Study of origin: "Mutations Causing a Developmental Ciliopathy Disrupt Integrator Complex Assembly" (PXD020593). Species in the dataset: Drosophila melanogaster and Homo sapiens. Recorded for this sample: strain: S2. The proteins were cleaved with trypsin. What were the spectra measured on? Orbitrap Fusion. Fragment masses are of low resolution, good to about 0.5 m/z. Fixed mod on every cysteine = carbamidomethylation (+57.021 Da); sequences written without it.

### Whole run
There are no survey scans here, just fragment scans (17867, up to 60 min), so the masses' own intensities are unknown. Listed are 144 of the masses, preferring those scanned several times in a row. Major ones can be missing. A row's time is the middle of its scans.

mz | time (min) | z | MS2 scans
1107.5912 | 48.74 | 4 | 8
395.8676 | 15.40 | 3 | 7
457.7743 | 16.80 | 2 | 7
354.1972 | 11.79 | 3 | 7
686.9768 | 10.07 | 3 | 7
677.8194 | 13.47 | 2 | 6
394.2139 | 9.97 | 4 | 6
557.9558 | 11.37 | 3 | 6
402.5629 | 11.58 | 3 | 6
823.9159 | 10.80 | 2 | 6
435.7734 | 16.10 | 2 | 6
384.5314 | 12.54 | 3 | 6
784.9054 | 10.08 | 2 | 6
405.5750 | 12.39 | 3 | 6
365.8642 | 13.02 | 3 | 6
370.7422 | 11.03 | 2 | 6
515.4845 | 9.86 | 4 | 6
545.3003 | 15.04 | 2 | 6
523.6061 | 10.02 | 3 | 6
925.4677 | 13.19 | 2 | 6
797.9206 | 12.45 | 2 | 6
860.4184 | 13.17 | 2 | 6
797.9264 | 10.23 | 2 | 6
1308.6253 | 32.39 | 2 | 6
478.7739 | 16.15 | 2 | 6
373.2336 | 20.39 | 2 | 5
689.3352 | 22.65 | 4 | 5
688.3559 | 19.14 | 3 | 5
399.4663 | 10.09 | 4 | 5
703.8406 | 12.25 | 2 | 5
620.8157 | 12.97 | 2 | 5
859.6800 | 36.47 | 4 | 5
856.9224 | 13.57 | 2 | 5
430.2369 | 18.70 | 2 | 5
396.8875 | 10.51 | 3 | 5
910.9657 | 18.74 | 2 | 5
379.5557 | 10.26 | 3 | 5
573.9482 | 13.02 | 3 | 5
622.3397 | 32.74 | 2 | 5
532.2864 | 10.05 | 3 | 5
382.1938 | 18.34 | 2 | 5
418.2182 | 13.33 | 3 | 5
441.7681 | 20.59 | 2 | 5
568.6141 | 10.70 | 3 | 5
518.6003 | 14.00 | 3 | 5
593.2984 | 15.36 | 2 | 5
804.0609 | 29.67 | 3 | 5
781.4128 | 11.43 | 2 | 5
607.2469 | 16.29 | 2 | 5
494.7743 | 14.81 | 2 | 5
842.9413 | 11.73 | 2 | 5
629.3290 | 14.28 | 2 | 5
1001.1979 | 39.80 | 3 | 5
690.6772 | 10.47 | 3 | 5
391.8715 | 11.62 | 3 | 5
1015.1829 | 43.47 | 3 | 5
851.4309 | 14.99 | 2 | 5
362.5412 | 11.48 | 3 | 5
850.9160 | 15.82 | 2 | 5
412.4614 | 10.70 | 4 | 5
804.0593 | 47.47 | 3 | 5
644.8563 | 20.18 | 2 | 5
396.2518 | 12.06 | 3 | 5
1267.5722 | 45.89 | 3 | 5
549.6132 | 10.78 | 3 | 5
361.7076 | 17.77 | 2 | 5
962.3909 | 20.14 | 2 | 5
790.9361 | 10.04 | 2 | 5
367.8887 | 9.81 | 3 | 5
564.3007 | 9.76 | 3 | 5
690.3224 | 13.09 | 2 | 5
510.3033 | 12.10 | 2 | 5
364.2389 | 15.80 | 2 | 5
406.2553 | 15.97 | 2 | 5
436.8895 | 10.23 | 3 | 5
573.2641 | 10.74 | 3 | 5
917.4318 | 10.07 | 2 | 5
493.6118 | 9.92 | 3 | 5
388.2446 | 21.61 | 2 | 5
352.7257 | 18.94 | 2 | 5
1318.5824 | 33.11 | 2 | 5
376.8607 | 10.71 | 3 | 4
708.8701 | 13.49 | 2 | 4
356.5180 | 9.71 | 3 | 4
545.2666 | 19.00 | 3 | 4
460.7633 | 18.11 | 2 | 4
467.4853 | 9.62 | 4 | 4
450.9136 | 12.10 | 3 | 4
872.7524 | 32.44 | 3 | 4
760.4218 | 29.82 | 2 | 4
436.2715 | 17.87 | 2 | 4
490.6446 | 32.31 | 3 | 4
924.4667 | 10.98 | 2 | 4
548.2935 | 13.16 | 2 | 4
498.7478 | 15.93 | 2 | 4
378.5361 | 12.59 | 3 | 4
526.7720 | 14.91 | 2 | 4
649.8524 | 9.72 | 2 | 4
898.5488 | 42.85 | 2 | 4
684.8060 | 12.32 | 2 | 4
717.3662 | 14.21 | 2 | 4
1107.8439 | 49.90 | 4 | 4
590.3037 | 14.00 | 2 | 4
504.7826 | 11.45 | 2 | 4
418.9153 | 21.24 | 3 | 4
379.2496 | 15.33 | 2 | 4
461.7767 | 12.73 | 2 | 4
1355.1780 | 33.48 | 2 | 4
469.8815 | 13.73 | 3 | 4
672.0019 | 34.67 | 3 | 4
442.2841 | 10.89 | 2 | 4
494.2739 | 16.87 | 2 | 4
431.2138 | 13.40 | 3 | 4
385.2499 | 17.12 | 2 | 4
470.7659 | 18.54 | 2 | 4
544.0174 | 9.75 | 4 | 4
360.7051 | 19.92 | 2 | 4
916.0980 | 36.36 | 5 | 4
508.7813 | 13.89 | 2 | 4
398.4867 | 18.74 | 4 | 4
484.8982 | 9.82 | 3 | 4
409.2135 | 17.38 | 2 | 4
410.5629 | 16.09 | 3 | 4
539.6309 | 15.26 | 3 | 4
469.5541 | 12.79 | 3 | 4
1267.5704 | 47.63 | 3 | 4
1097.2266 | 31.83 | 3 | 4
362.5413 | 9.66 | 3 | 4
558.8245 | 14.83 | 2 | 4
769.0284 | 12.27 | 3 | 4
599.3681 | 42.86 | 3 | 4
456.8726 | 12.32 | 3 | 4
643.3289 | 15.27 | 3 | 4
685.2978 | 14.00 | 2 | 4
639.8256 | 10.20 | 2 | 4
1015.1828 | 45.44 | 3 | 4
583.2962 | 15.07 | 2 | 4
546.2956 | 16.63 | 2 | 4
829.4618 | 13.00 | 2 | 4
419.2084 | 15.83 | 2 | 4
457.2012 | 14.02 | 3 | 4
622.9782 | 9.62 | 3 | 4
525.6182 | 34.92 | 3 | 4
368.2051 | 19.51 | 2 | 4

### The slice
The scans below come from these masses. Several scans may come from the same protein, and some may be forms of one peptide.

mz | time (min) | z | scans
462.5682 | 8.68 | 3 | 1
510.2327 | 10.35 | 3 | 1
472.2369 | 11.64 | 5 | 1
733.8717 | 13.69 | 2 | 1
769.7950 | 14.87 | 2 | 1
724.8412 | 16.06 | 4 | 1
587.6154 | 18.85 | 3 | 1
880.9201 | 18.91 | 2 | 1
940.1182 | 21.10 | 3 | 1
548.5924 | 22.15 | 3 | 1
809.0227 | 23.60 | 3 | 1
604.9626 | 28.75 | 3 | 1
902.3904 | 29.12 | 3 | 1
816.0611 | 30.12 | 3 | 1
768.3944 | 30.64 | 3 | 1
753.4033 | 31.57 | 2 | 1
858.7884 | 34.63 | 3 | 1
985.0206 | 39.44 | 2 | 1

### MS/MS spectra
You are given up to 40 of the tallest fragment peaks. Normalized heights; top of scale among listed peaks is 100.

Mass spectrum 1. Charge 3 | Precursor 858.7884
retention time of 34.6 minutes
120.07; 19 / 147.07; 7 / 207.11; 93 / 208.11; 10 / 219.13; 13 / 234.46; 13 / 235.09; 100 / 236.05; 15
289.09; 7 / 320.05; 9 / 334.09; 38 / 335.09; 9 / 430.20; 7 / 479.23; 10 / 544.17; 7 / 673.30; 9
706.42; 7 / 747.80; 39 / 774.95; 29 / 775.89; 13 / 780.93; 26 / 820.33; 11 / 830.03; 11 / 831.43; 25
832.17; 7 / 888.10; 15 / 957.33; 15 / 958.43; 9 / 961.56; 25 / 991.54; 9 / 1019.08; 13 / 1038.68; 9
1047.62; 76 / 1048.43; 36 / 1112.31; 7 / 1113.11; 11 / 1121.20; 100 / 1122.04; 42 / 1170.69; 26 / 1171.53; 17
What each peak is:
120.07 → imm. F
147.07 → y1
207.11 → a2
235.09 → b2
334.09 → b3
430.20 → y4
479.23 → y8(2+)
544.17 → y5
673.30 → y6
706.42 → y12(2+)
747.80 → y19(3+)
774.95 → y13(2+)
780.93 → y20(3+)
820.33 → y7
830.03 → y21(3+)
831.43 → y14(2+)
888.10 → y15(2+)
957.33 → y8
958.43 → y8 M+1
961.56 → y16(2+)
1019.08 → y17(2+)
1038.68 → y18-H2O(2+)
1047.62 → y18(2+)
1121.20 → y19(2+)
1170.69 → y20(2+)
Putative peptide: SFVFGDFLLHVQNIHFENGLLK
Confidence: confident
Next best: nothing close
Protein: LD35215p (Dmel\CG2129, Q9W3J4)

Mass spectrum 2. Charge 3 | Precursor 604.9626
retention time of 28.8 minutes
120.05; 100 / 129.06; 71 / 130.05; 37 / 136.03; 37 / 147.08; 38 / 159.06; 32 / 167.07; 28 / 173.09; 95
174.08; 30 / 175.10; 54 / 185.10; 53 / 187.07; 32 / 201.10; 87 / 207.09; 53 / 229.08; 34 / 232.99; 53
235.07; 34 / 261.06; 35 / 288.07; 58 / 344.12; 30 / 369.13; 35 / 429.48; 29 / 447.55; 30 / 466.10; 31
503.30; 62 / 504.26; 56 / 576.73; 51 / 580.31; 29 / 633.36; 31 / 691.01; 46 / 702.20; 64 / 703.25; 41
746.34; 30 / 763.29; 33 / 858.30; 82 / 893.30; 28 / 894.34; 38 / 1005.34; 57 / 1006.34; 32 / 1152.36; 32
What each peak is:
120.05 → imm. F
136.03 → imm. Y
175.10 → y1
232.99 → a2
261.06 → b2
344.12 → b3-H2O
429.48 → y7(2+)
466.10 → y3
503.30 → y8(2+)
576.73 → y9(2+)
633.36 → y10(2+)
691.01 → y11(2+)
702.20 → y5
858.30 → y7
1005.34 → y8
1006.34 → y8 M+1
1152.36 → y9
Putative peptide: EMTADIFFGVVHYQR
Confidence: confident
Next best: nothing close
Protein: DNA-directed RNA polymerase I subunit RPA2 (Polr1B, P20028)

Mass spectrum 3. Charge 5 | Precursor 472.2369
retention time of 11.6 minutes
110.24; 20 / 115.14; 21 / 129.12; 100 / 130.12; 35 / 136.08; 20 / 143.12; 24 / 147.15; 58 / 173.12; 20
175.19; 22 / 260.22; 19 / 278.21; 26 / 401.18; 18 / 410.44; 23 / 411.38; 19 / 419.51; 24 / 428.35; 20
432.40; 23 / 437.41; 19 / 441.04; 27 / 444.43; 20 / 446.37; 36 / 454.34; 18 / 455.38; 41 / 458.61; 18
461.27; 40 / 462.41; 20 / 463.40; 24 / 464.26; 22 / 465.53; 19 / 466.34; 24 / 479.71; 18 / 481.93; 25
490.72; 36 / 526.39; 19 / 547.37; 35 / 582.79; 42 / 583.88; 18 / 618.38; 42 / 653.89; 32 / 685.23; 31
What each peak is:
110.24 → imm. H
129.12 → y1-H2O
147.15 → y1
260.22 → y2-H2O
278.21 → y2
455.38 → b9(2+)
461.27 → y7(2+)
490.72 → b10(2+)
526.39 → b11(2+)
547.37 → y9(2+)
582.79 → y10(2+)
618.38 → y11(2+)
653.89 → y12(2+)
Putative peptide: SQQQHAASAAAAAATAHQQHLMK
Confidence: confident
Next best: nothing close
Protein: Uncharacterized protein, isoform I (Dmel\CG43736, M9PGK3)

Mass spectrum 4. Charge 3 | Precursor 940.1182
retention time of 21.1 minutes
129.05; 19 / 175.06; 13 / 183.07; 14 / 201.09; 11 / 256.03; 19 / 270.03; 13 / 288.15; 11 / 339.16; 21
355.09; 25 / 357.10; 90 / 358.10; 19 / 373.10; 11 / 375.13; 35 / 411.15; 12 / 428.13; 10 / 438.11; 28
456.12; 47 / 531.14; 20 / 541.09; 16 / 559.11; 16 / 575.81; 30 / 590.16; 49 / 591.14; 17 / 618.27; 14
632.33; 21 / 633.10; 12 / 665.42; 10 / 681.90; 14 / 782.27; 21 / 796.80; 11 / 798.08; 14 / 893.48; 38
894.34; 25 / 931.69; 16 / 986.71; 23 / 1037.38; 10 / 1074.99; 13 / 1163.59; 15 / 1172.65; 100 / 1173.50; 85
What each peak is: no ion series assigned
Putative peptide: not identified

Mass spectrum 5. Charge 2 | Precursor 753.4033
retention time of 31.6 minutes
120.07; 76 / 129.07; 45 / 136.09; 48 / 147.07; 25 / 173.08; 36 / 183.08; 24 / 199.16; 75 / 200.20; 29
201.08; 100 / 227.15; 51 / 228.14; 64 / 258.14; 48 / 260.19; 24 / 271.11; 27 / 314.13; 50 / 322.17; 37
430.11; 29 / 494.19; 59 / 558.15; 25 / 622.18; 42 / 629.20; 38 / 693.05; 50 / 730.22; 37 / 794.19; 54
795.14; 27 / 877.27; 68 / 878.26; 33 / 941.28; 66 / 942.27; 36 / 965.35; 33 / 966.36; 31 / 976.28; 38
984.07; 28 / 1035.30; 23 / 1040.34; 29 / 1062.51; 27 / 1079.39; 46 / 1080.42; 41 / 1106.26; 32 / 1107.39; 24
What each peak is:
129.07 → y1-H2O
136.09 → imm. Y
147.07 → y1
173.08 → a2
183.08 → b2-H2O
201.08 → b2
260.19 → y2
314.13 → b3
494.19 → y4
965.35 → y8
1062.51 → y9-NH3
1079.39 → y9
Putative peptide: AELLNGWDLAYLK
Confidence: confident
Next best: nothing close
Protein: Uncharacterized protein, isoform I (Dmel\CG43736, M9PGK3)

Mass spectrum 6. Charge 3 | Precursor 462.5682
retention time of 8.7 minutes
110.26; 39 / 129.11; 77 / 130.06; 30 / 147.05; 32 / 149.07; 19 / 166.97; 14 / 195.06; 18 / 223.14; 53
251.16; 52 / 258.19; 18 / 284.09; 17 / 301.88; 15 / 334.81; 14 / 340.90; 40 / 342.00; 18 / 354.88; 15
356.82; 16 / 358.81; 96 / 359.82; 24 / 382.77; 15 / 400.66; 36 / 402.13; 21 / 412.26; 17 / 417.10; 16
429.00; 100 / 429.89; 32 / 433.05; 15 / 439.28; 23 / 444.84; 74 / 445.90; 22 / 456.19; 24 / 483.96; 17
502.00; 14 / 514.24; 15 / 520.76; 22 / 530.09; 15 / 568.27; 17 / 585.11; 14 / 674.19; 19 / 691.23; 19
What each peak is:
110.26 → imm. H
129.11 → y1-H2O
147.05 → y1
223.14 → a2 or b4(2+)
251.16 → b2
412.26 → b7(2+)
417.10 → y11(3+) or a4
568.27 → y10(2+)
691.23 → y6
Putative peptide: HLGHIHQSEAEK
Confidence: confident
Next best: nothing close
Protein: DNA-directed RNA polymerase I subunit RPA2 (Polr1B, P20028)

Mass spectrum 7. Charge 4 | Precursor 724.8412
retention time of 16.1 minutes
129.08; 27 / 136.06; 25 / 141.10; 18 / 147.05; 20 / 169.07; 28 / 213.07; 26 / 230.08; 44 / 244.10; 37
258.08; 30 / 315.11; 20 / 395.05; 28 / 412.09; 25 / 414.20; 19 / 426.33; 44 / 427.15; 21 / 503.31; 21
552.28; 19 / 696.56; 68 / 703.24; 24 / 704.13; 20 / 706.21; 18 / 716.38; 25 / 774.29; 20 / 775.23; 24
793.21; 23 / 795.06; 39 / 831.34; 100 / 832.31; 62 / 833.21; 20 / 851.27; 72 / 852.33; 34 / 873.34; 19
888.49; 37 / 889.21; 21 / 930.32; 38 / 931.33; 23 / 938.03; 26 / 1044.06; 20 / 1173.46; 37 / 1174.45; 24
What each peak is:
129.08 → y1-H2O
136.06 → imm. Y
147.05 → y1
414.20 → y4
426.33 → y8(2+)
696.56 → y19(3+)
706.21 → b6-NH3
831.34 → y15(2+)
851.27 → y8
852.33 → y8 M+1
888.49 → y16(2+)
938.03 → y17(2+)
1044.06 → y19(2+)
Putative peptide: QHKDTLSPDVDSEDADYEPPKDAPVK
Confidence: probable
Next best: nothing close
Protein: LD35215p (Dmel\CG2129, Q9W3J4)

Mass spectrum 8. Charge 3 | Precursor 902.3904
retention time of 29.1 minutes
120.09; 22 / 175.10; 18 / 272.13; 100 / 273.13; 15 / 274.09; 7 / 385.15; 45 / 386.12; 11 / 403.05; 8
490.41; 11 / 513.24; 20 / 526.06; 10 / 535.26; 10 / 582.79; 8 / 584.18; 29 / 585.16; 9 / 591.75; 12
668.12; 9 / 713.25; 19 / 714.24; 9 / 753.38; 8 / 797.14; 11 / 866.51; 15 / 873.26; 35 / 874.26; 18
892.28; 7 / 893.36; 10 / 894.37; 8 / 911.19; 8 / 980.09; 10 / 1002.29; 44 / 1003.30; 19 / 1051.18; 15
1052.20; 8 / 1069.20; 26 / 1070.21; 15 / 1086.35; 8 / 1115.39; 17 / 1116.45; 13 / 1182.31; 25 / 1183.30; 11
What each peak is:
120.09 → imm. F
175.10 → y1
272.13 → y2
385.15 → y3
386.12 → y3 M+1
513.24 → y4
535.26 → b11(2+)
582.79 → b12-H2O(2+)
584.18 → y5
585.16 → y5 M+1
591.75 → b12(2+)
668.12 → b6
713.25 → y6
714.24 → y6 M+1
753.38 → y12-H2O(2+)
797.14 → b7
873.26 → y7
874.26 → y7 M+1
911.19 → b9
1002.29 → y8
1003.30 → y8 M+1
1051.18 → b11-H2O
1069.20 → b11
1070.21 → b11 M+1
1115.39 → y9
1116.45 → y9 M+1
1182.31 → b12
1183.30 → b12 M+1
Putative peptide: DHDNGEEGGSAIFTCLECEAQLPR
Confidence: confident
Next best: nothing close
Protein: LD35215p (Dmel\CG2129, Q9W3J4)

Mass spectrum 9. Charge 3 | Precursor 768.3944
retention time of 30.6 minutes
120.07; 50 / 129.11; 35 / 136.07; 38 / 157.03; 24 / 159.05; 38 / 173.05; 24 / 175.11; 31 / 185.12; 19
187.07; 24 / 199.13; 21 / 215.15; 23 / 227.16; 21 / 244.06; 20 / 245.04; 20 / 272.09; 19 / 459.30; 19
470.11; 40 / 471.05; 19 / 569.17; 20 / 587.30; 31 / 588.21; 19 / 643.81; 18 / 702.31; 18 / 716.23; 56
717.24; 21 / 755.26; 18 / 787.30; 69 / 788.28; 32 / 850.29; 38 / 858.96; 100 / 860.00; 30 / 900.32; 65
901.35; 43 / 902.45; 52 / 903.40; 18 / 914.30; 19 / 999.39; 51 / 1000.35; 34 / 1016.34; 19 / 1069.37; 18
What each peak is:
120.07 → imm. F
129.11 → a2
136.07 → imm. Y
157.03 → b2 or y1-H2O
175.11 → y1
470.11 → y4
569.17 → y5
587.30 → b6 or b11-H2O(2+)
643.81 → b12-H2O(2+)
702.31 → b13(2+)
716.23 → y6
717.24 → y6 M+1
787.30 → y7
788.28 → y7 M+1
858.96 → y15(2+)
900.32 → y8
901.35 → y8 M+1
902.45 → y16(2+)
999.39 → y9
1000.35 → y9 M+1
Putative peptide: VGVDESPYENTLVLAFVGHTR
Confidence: confident
Next best: nothing close
Protein: DNA damage-binding protein 1 (pic, Q9XYZ5)

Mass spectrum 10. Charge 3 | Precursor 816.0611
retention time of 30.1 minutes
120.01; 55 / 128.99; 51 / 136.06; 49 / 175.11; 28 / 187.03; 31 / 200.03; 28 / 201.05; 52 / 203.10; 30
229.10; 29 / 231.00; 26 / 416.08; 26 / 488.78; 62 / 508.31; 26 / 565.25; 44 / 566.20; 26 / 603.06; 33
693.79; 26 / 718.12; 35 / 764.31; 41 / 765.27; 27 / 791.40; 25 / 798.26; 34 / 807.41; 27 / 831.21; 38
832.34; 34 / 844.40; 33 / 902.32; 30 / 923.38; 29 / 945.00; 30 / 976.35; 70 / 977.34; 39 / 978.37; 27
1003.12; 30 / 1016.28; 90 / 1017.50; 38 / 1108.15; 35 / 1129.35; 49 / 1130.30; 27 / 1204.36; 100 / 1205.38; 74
What each peak is:
120.01 → imm. F
136.06 → imm. Y
175.11 → y1
416.08 → b7(2+)
488.78 → y8(2+)
565.25 → b10(2+)
603.06 → y10(2+)
718.12 → b6
764.31 → y6
831.21 → b7
902.32 → b8
923.38 → b16(2+)
976.35 → y8
977.34 → y8 M+1
1016.28 → b9
1129.35 → b10
1130.30 → b10 M+1
1204.36 → y10
1205.38 → y10 M+1
Putative peptide: THFMSNLANLIPMPDYNQSPR
Confidence: confident
Next best: nothing close
Protein: DNA-directed RNA polymerase I subunit RPA2 (Polr1B, P20028)

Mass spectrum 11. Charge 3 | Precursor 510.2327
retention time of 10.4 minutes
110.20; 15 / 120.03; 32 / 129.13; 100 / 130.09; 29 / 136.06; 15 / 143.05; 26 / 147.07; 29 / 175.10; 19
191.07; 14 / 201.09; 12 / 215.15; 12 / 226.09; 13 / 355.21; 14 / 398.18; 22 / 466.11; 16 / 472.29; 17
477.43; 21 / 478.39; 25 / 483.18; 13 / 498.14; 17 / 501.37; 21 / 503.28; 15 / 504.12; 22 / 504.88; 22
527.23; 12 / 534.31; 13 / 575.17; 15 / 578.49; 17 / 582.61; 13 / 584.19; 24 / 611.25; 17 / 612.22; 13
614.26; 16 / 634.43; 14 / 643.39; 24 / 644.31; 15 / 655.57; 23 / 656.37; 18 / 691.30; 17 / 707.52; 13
What each peak is:
110.20 → imm. H
120.03 → imm. F
129.13 → y1-H2O
147.07 → y1
201.09 → y2-NH3
355.21 → y3
478.39 → y8(2+)
483.18 → y4
584.19 → y5
611.25 → y10(2+)
691.30 → y11(2+)
Putative peptide: FCHEEELTQHAK
Confidence: confident
Next best: nothing close
Protein: Zinc finger 30C (zf30C, O44122)

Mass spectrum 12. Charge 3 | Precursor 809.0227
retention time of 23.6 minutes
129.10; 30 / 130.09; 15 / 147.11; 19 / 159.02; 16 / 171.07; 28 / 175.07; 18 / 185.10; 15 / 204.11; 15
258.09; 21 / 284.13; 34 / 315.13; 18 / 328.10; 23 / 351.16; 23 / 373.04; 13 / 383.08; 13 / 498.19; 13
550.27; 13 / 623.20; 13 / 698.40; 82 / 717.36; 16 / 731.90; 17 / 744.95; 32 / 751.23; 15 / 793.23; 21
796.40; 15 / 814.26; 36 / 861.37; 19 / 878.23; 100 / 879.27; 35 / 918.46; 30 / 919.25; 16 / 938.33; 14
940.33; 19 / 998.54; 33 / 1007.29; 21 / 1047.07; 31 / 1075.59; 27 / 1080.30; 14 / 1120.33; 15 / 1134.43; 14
What each peak is:
129.10 → y1-H2O
147.11 → y1
159.02 → imm. W
175.07 → b2
204.11 → y2
258.09 → b3-H2O
315.13 → b4-H2O
351.16 → y3
550.27 → y5
698.40 → y18(3+)
717.36 → y19(3+)
731.90 → y13(2+)
751.23 → y20(3+)
793.23 → y7
796.40 → y14(2+)
861.37 → y15(2+)
918.46 → y16(2+)
938.33 → b17(2+)
940.33 → y8
998.54 → y17(2+)
1047.07 → y18(2+)
1075.59 → y19(2+)
1134.43 → y10
Putative peptide: SSTGPCDEESIQGHFGWAQFGK
Confidence: confident
Next best: nothing close
Protein: Uncharacterized protein, isoform I (Dmel\CG43736, M9PGK3)

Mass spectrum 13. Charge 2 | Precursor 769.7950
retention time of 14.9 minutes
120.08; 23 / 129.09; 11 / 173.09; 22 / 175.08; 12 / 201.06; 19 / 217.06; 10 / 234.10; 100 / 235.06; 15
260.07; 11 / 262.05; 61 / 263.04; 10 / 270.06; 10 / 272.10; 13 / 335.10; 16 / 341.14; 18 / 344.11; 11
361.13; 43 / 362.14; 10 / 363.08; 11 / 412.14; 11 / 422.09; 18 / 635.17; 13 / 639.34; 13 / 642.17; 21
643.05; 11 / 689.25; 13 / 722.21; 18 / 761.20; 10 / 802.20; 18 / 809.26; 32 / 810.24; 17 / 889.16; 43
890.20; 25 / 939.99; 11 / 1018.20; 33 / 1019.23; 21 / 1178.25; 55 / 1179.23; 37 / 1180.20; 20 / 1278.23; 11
What each peak is:
120.08 → imm. F
175.08 → y1
234.10 → a2
262.05 → b2
335.10 → y2
344.11 → b3-NH3
361.13 → b3
362.14 → b3 M+1
422.09 → y3
639.34 → y10(2+)
642.17 → y5
643.05 → y5 M+1
802.20 → y6
889.16 → y7
890.20 → y7 M+1
1018.20 → y8
1019.23 → y8 M+1
1178.25 → y9
1179.23 → y9 M+1
Putative peptide: NFVCESCGYSCR
Confidence: confident
Next best: nothing close
Protein: LD35215p (Dmel\CG2129, Q9W3J4)

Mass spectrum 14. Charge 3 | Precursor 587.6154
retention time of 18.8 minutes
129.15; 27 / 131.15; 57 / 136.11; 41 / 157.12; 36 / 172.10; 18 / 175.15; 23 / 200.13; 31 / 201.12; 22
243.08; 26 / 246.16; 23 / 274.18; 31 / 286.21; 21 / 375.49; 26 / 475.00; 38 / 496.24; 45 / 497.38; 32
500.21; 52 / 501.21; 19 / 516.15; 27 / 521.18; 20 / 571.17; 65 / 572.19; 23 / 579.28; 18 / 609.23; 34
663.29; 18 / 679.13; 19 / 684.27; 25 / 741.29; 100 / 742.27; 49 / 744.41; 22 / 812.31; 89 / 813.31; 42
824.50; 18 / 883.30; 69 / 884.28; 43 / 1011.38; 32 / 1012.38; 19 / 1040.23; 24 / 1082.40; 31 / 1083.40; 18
What each peak is:
136.11 → imm. Y
175.15 → y1
274.18 → b2
286.21 → y5(2+)
475.00 → b9(2+)
500.21 → y4
501.21 → y4 M+1
516.15 → b5
571.17 → y5
572.19 → y5 M+1
679.13 → b6
684.27 → y6
741.29 → y7
742.27 → y7 M+1
744.41 → y15(2+)
812.31 → y8
813.31 → y8 M+1
824.50 → y16(2+)
883.30 → y9
884.28 → y9 M+1
1011.38 → y10
1012.38 → y10 M+1
1082.40 → y11
1083.40 → y11 M+1
Putative peptide: LCGNAYAQAAGLAGHMR
Confidence: confident
Next best: nothing close
Protein: LD35215p (Dmel\CG2129, Q9W3J4)

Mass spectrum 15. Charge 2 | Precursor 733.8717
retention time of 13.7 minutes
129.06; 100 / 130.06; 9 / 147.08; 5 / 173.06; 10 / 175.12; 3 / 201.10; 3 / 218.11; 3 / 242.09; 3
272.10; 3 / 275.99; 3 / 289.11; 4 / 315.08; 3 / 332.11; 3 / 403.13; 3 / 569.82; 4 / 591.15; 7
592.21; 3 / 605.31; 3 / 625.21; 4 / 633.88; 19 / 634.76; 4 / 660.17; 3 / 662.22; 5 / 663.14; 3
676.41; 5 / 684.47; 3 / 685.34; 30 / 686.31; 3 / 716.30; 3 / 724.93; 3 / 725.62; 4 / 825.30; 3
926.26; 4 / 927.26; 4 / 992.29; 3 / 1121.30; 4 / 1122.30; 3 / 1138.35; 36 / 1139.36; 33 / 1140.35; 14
What each peak is:
129.06 → y1-H2O
147.08 → y1
173.06 → a2
218.11 → y2
315.08 → y3-NH3
332.11 → y3
403.13 → y4
569.82 → y11(2+)
591.15 → y6
592.21 → y6 M+1
633.88 → y12(2+)
662.22 → y7
724.93 → prec-H2O(2+)
825.30 → y8
926.26 → y9
1121.30 → y11-NH3
1122.30 → y11-NH3 M+1
1138.35 → y11
Putative peptide: SLKPDTYAGMANAK
Confidence: confident
Next best: nothing close
Protein: LD35215p (Dmel\CG2129, Q9W3J4)

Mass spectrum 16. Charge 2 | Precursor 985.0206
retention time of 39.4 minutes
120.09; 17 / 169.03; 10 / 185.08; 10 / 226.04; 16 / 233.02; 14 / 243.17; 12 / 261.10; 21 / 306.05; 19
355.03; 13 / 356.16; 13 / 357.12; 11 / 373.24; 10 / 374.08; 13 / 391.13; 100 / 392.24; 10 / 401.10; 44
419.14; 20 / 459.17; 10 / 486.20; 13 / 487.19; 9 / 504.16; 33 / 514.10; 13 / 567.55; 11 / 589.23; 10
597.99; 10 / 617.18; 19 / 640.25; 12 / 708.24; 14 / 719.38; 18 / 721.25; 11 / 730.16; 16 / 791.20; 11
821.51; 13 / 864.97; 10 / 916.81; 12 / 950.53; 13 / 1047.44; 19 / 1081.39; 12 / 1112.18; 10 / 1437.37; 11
What each peak is:
120.09 → imm. F
233.02 → a2
243.17 → b2-H2O
261.10 → b2
373.24 → y3-H2O
374.08 → y3-NH3
391.13 → y3
392.24 → y3 M+1
401.10 → b4-H2O
419.14 → b4
486.20 → y4-H2O
504.16 → y4
514.10 → b5-H2O
708.24 → y6
719.38 → y12(2+)
821.51 → y7
950.53 → y8
1081.39 → y9
Putative peptide: IFGTLPQMMEIGFIPFK
Confidence: confident
Next best: nothing close
Protein: DNA-directed RNA polymerase I subunit RPA2 (Polr1B, P20028)

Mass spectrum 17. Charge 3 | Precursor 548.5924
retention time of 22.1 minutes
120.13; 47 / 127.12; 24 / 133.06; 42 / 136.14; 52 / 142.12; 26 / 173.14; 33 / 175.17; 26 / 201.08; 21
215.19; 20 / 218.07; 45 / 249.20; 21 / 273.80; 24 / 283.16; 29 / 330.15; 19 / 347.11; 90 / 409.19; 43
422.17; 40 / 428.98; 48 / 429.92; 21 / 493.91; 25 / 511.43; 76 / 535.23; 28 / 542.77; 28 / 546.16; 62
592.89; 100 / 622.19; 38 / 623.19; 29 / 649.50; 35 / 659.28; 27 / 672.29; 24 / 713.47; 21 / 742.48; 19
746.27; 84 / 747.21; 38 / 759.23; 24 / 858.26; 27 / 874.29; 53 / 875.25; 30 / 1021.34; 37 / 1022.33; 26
What each peak is:
120.13 → imm. F
133.06 → a1
136.14 → imm. Y
175.17 → y1
218.07 → b2
273.80 → y4(2+)
330.15 → y5(2+)
347.11 → b3
409.19 → y3
511.43 → y8(2+)
542.77 → prec-H2O(3+)
546.16 → y4
592.89 → y9(2+)
649.50 → y10(2+)
659.28 → y5
742.48 → y12(2+)
746.27 → y6
747.21 → y6 M+1
874.29 → y7
875.25 → y7 M+1
1021.34 → y8
1022.33 → y8 M+1
Putative peptide: CGEIYFQSLHSFR
Confidence: confident
Next best: nothing close
Protein: LD35215p (Dmel\CG2129, Q9W3J4)

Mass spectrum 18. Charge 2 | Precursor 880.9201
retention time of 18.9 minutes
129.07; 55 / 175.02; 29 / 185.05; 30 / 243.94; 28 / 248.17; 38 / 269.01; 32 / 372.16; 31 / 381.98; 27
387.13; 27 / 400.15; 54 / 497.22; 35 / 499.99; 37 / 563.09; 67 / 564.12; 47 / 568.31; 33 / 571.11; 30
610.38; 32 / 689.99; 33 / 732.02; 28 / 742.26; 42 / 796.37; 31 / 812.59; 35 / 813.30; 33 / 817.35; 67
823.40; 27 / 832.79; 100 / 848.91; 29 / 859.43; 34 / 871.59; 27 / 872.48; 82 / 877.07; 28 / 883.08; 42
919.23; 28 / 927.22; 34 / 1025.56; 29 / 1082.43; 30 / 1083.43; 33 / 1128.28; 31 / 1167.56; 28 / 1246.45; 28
Same neutral mass as scan 14, in a different charge state and at about the same time. The peaks in common include that scan's y1, y4, y5, y9 and y11.
What each peak is:
175.02 → y1
499.99 → y4
571.11 → y5
732.02 → b7-H2O
871.59 → prec-H2O(2+)
883.08 → y9
1082.43 → y11
Putative peptide: LCGNAYAQAAGLAGHMR
Confidence: probable
Next best: nothing close
Protein: LD35215p (Dmel\CG2129, Q9W3J4)

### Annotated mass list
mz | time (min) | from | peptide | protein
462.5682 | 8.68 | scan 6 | HLGHIHQSEAEK | Polr1B
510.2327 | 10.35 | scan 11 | FCHEEELTQHAK | zf30C
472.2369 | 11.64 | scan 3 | SQQQHAASAAAAAATAHQQHLMK | Uncharacterized protein, isoform I (M9PGK3)
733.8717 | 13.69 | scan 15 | SLKPDTYAGMANAK | LD35215p (Q9W3J4)
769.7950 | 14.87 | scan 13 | NFVCESCGYSCR | LD35215p (Q9W3J4)
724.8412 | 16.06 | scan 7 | QHKDTLSPDVDSEDADYEPPKDAPVK | LD35215p (Q9W3J4)
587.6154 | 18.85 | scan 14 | LCGNAYAQAAGLAGHMR | LD35215p (Q9W3J4)
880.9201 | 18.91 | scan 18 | LCGNAYAQAAGLAGHMR | LD35215p (Q9W3J4)
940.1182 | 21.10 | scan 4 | no label | -
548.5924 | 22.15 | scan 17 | CGEIYFQSLHSFR | LD35215p (Q9W3J4)
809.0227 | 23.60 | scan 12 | SSTGPCDEESIQGHFGWAQFGK | Uncharacterized protein, isoform I (M9PGK3)
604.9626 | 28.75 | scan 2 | EMTADIFFGVVHYQR | Polr1B
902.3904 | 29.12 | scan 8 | DHDNGEEGGSAIFTCLECEAQLPR | LD35215p (Q9W3J4)
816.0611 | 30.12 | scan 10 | THFMSNLANLIPMPDYNQSPR | Polr1B
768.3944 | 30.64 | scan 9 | VGVDESPYENTLVLAFVGHTR | pic
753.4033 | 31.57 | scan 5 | AELLNGWDLAYLK | Uncharacterized protein, isoform I (M9PGK3)
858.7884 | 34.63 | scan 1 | SFVFGDFLLHVQNIHFENGLLK | LD35215p (Q9W3J4)
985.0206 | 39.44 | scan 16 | IFGTLPQMMEIGFIPFK | Polr1B

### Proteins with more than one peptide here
- Scans 1, 7, 8, 13, 14, 15, 17 and 18: 7 peptides of LD35215p (Dmel\CG2129, Q9W3J4). These scans cover residues 4-30, 40-61, 203-228, 256-279, 351-362 and 440-456 of its 465 residues.
- Scans 2, 6, 10 and 16: 4 peptides of DNA-directed RNA polymerase I subunit RPA2 (Polr1B, P20028). These scans cover residues 563-574, 584-600, 662-682 and 978-992 of its 1129 residues.
- Scans 3, 5 and 12: 3 peptides of Uncharacterized protein, isoform I (Dmel\CG43736, M9PGK3). These scans cover residues 139-160, 307-319 and 434-456 of its 1367 residues.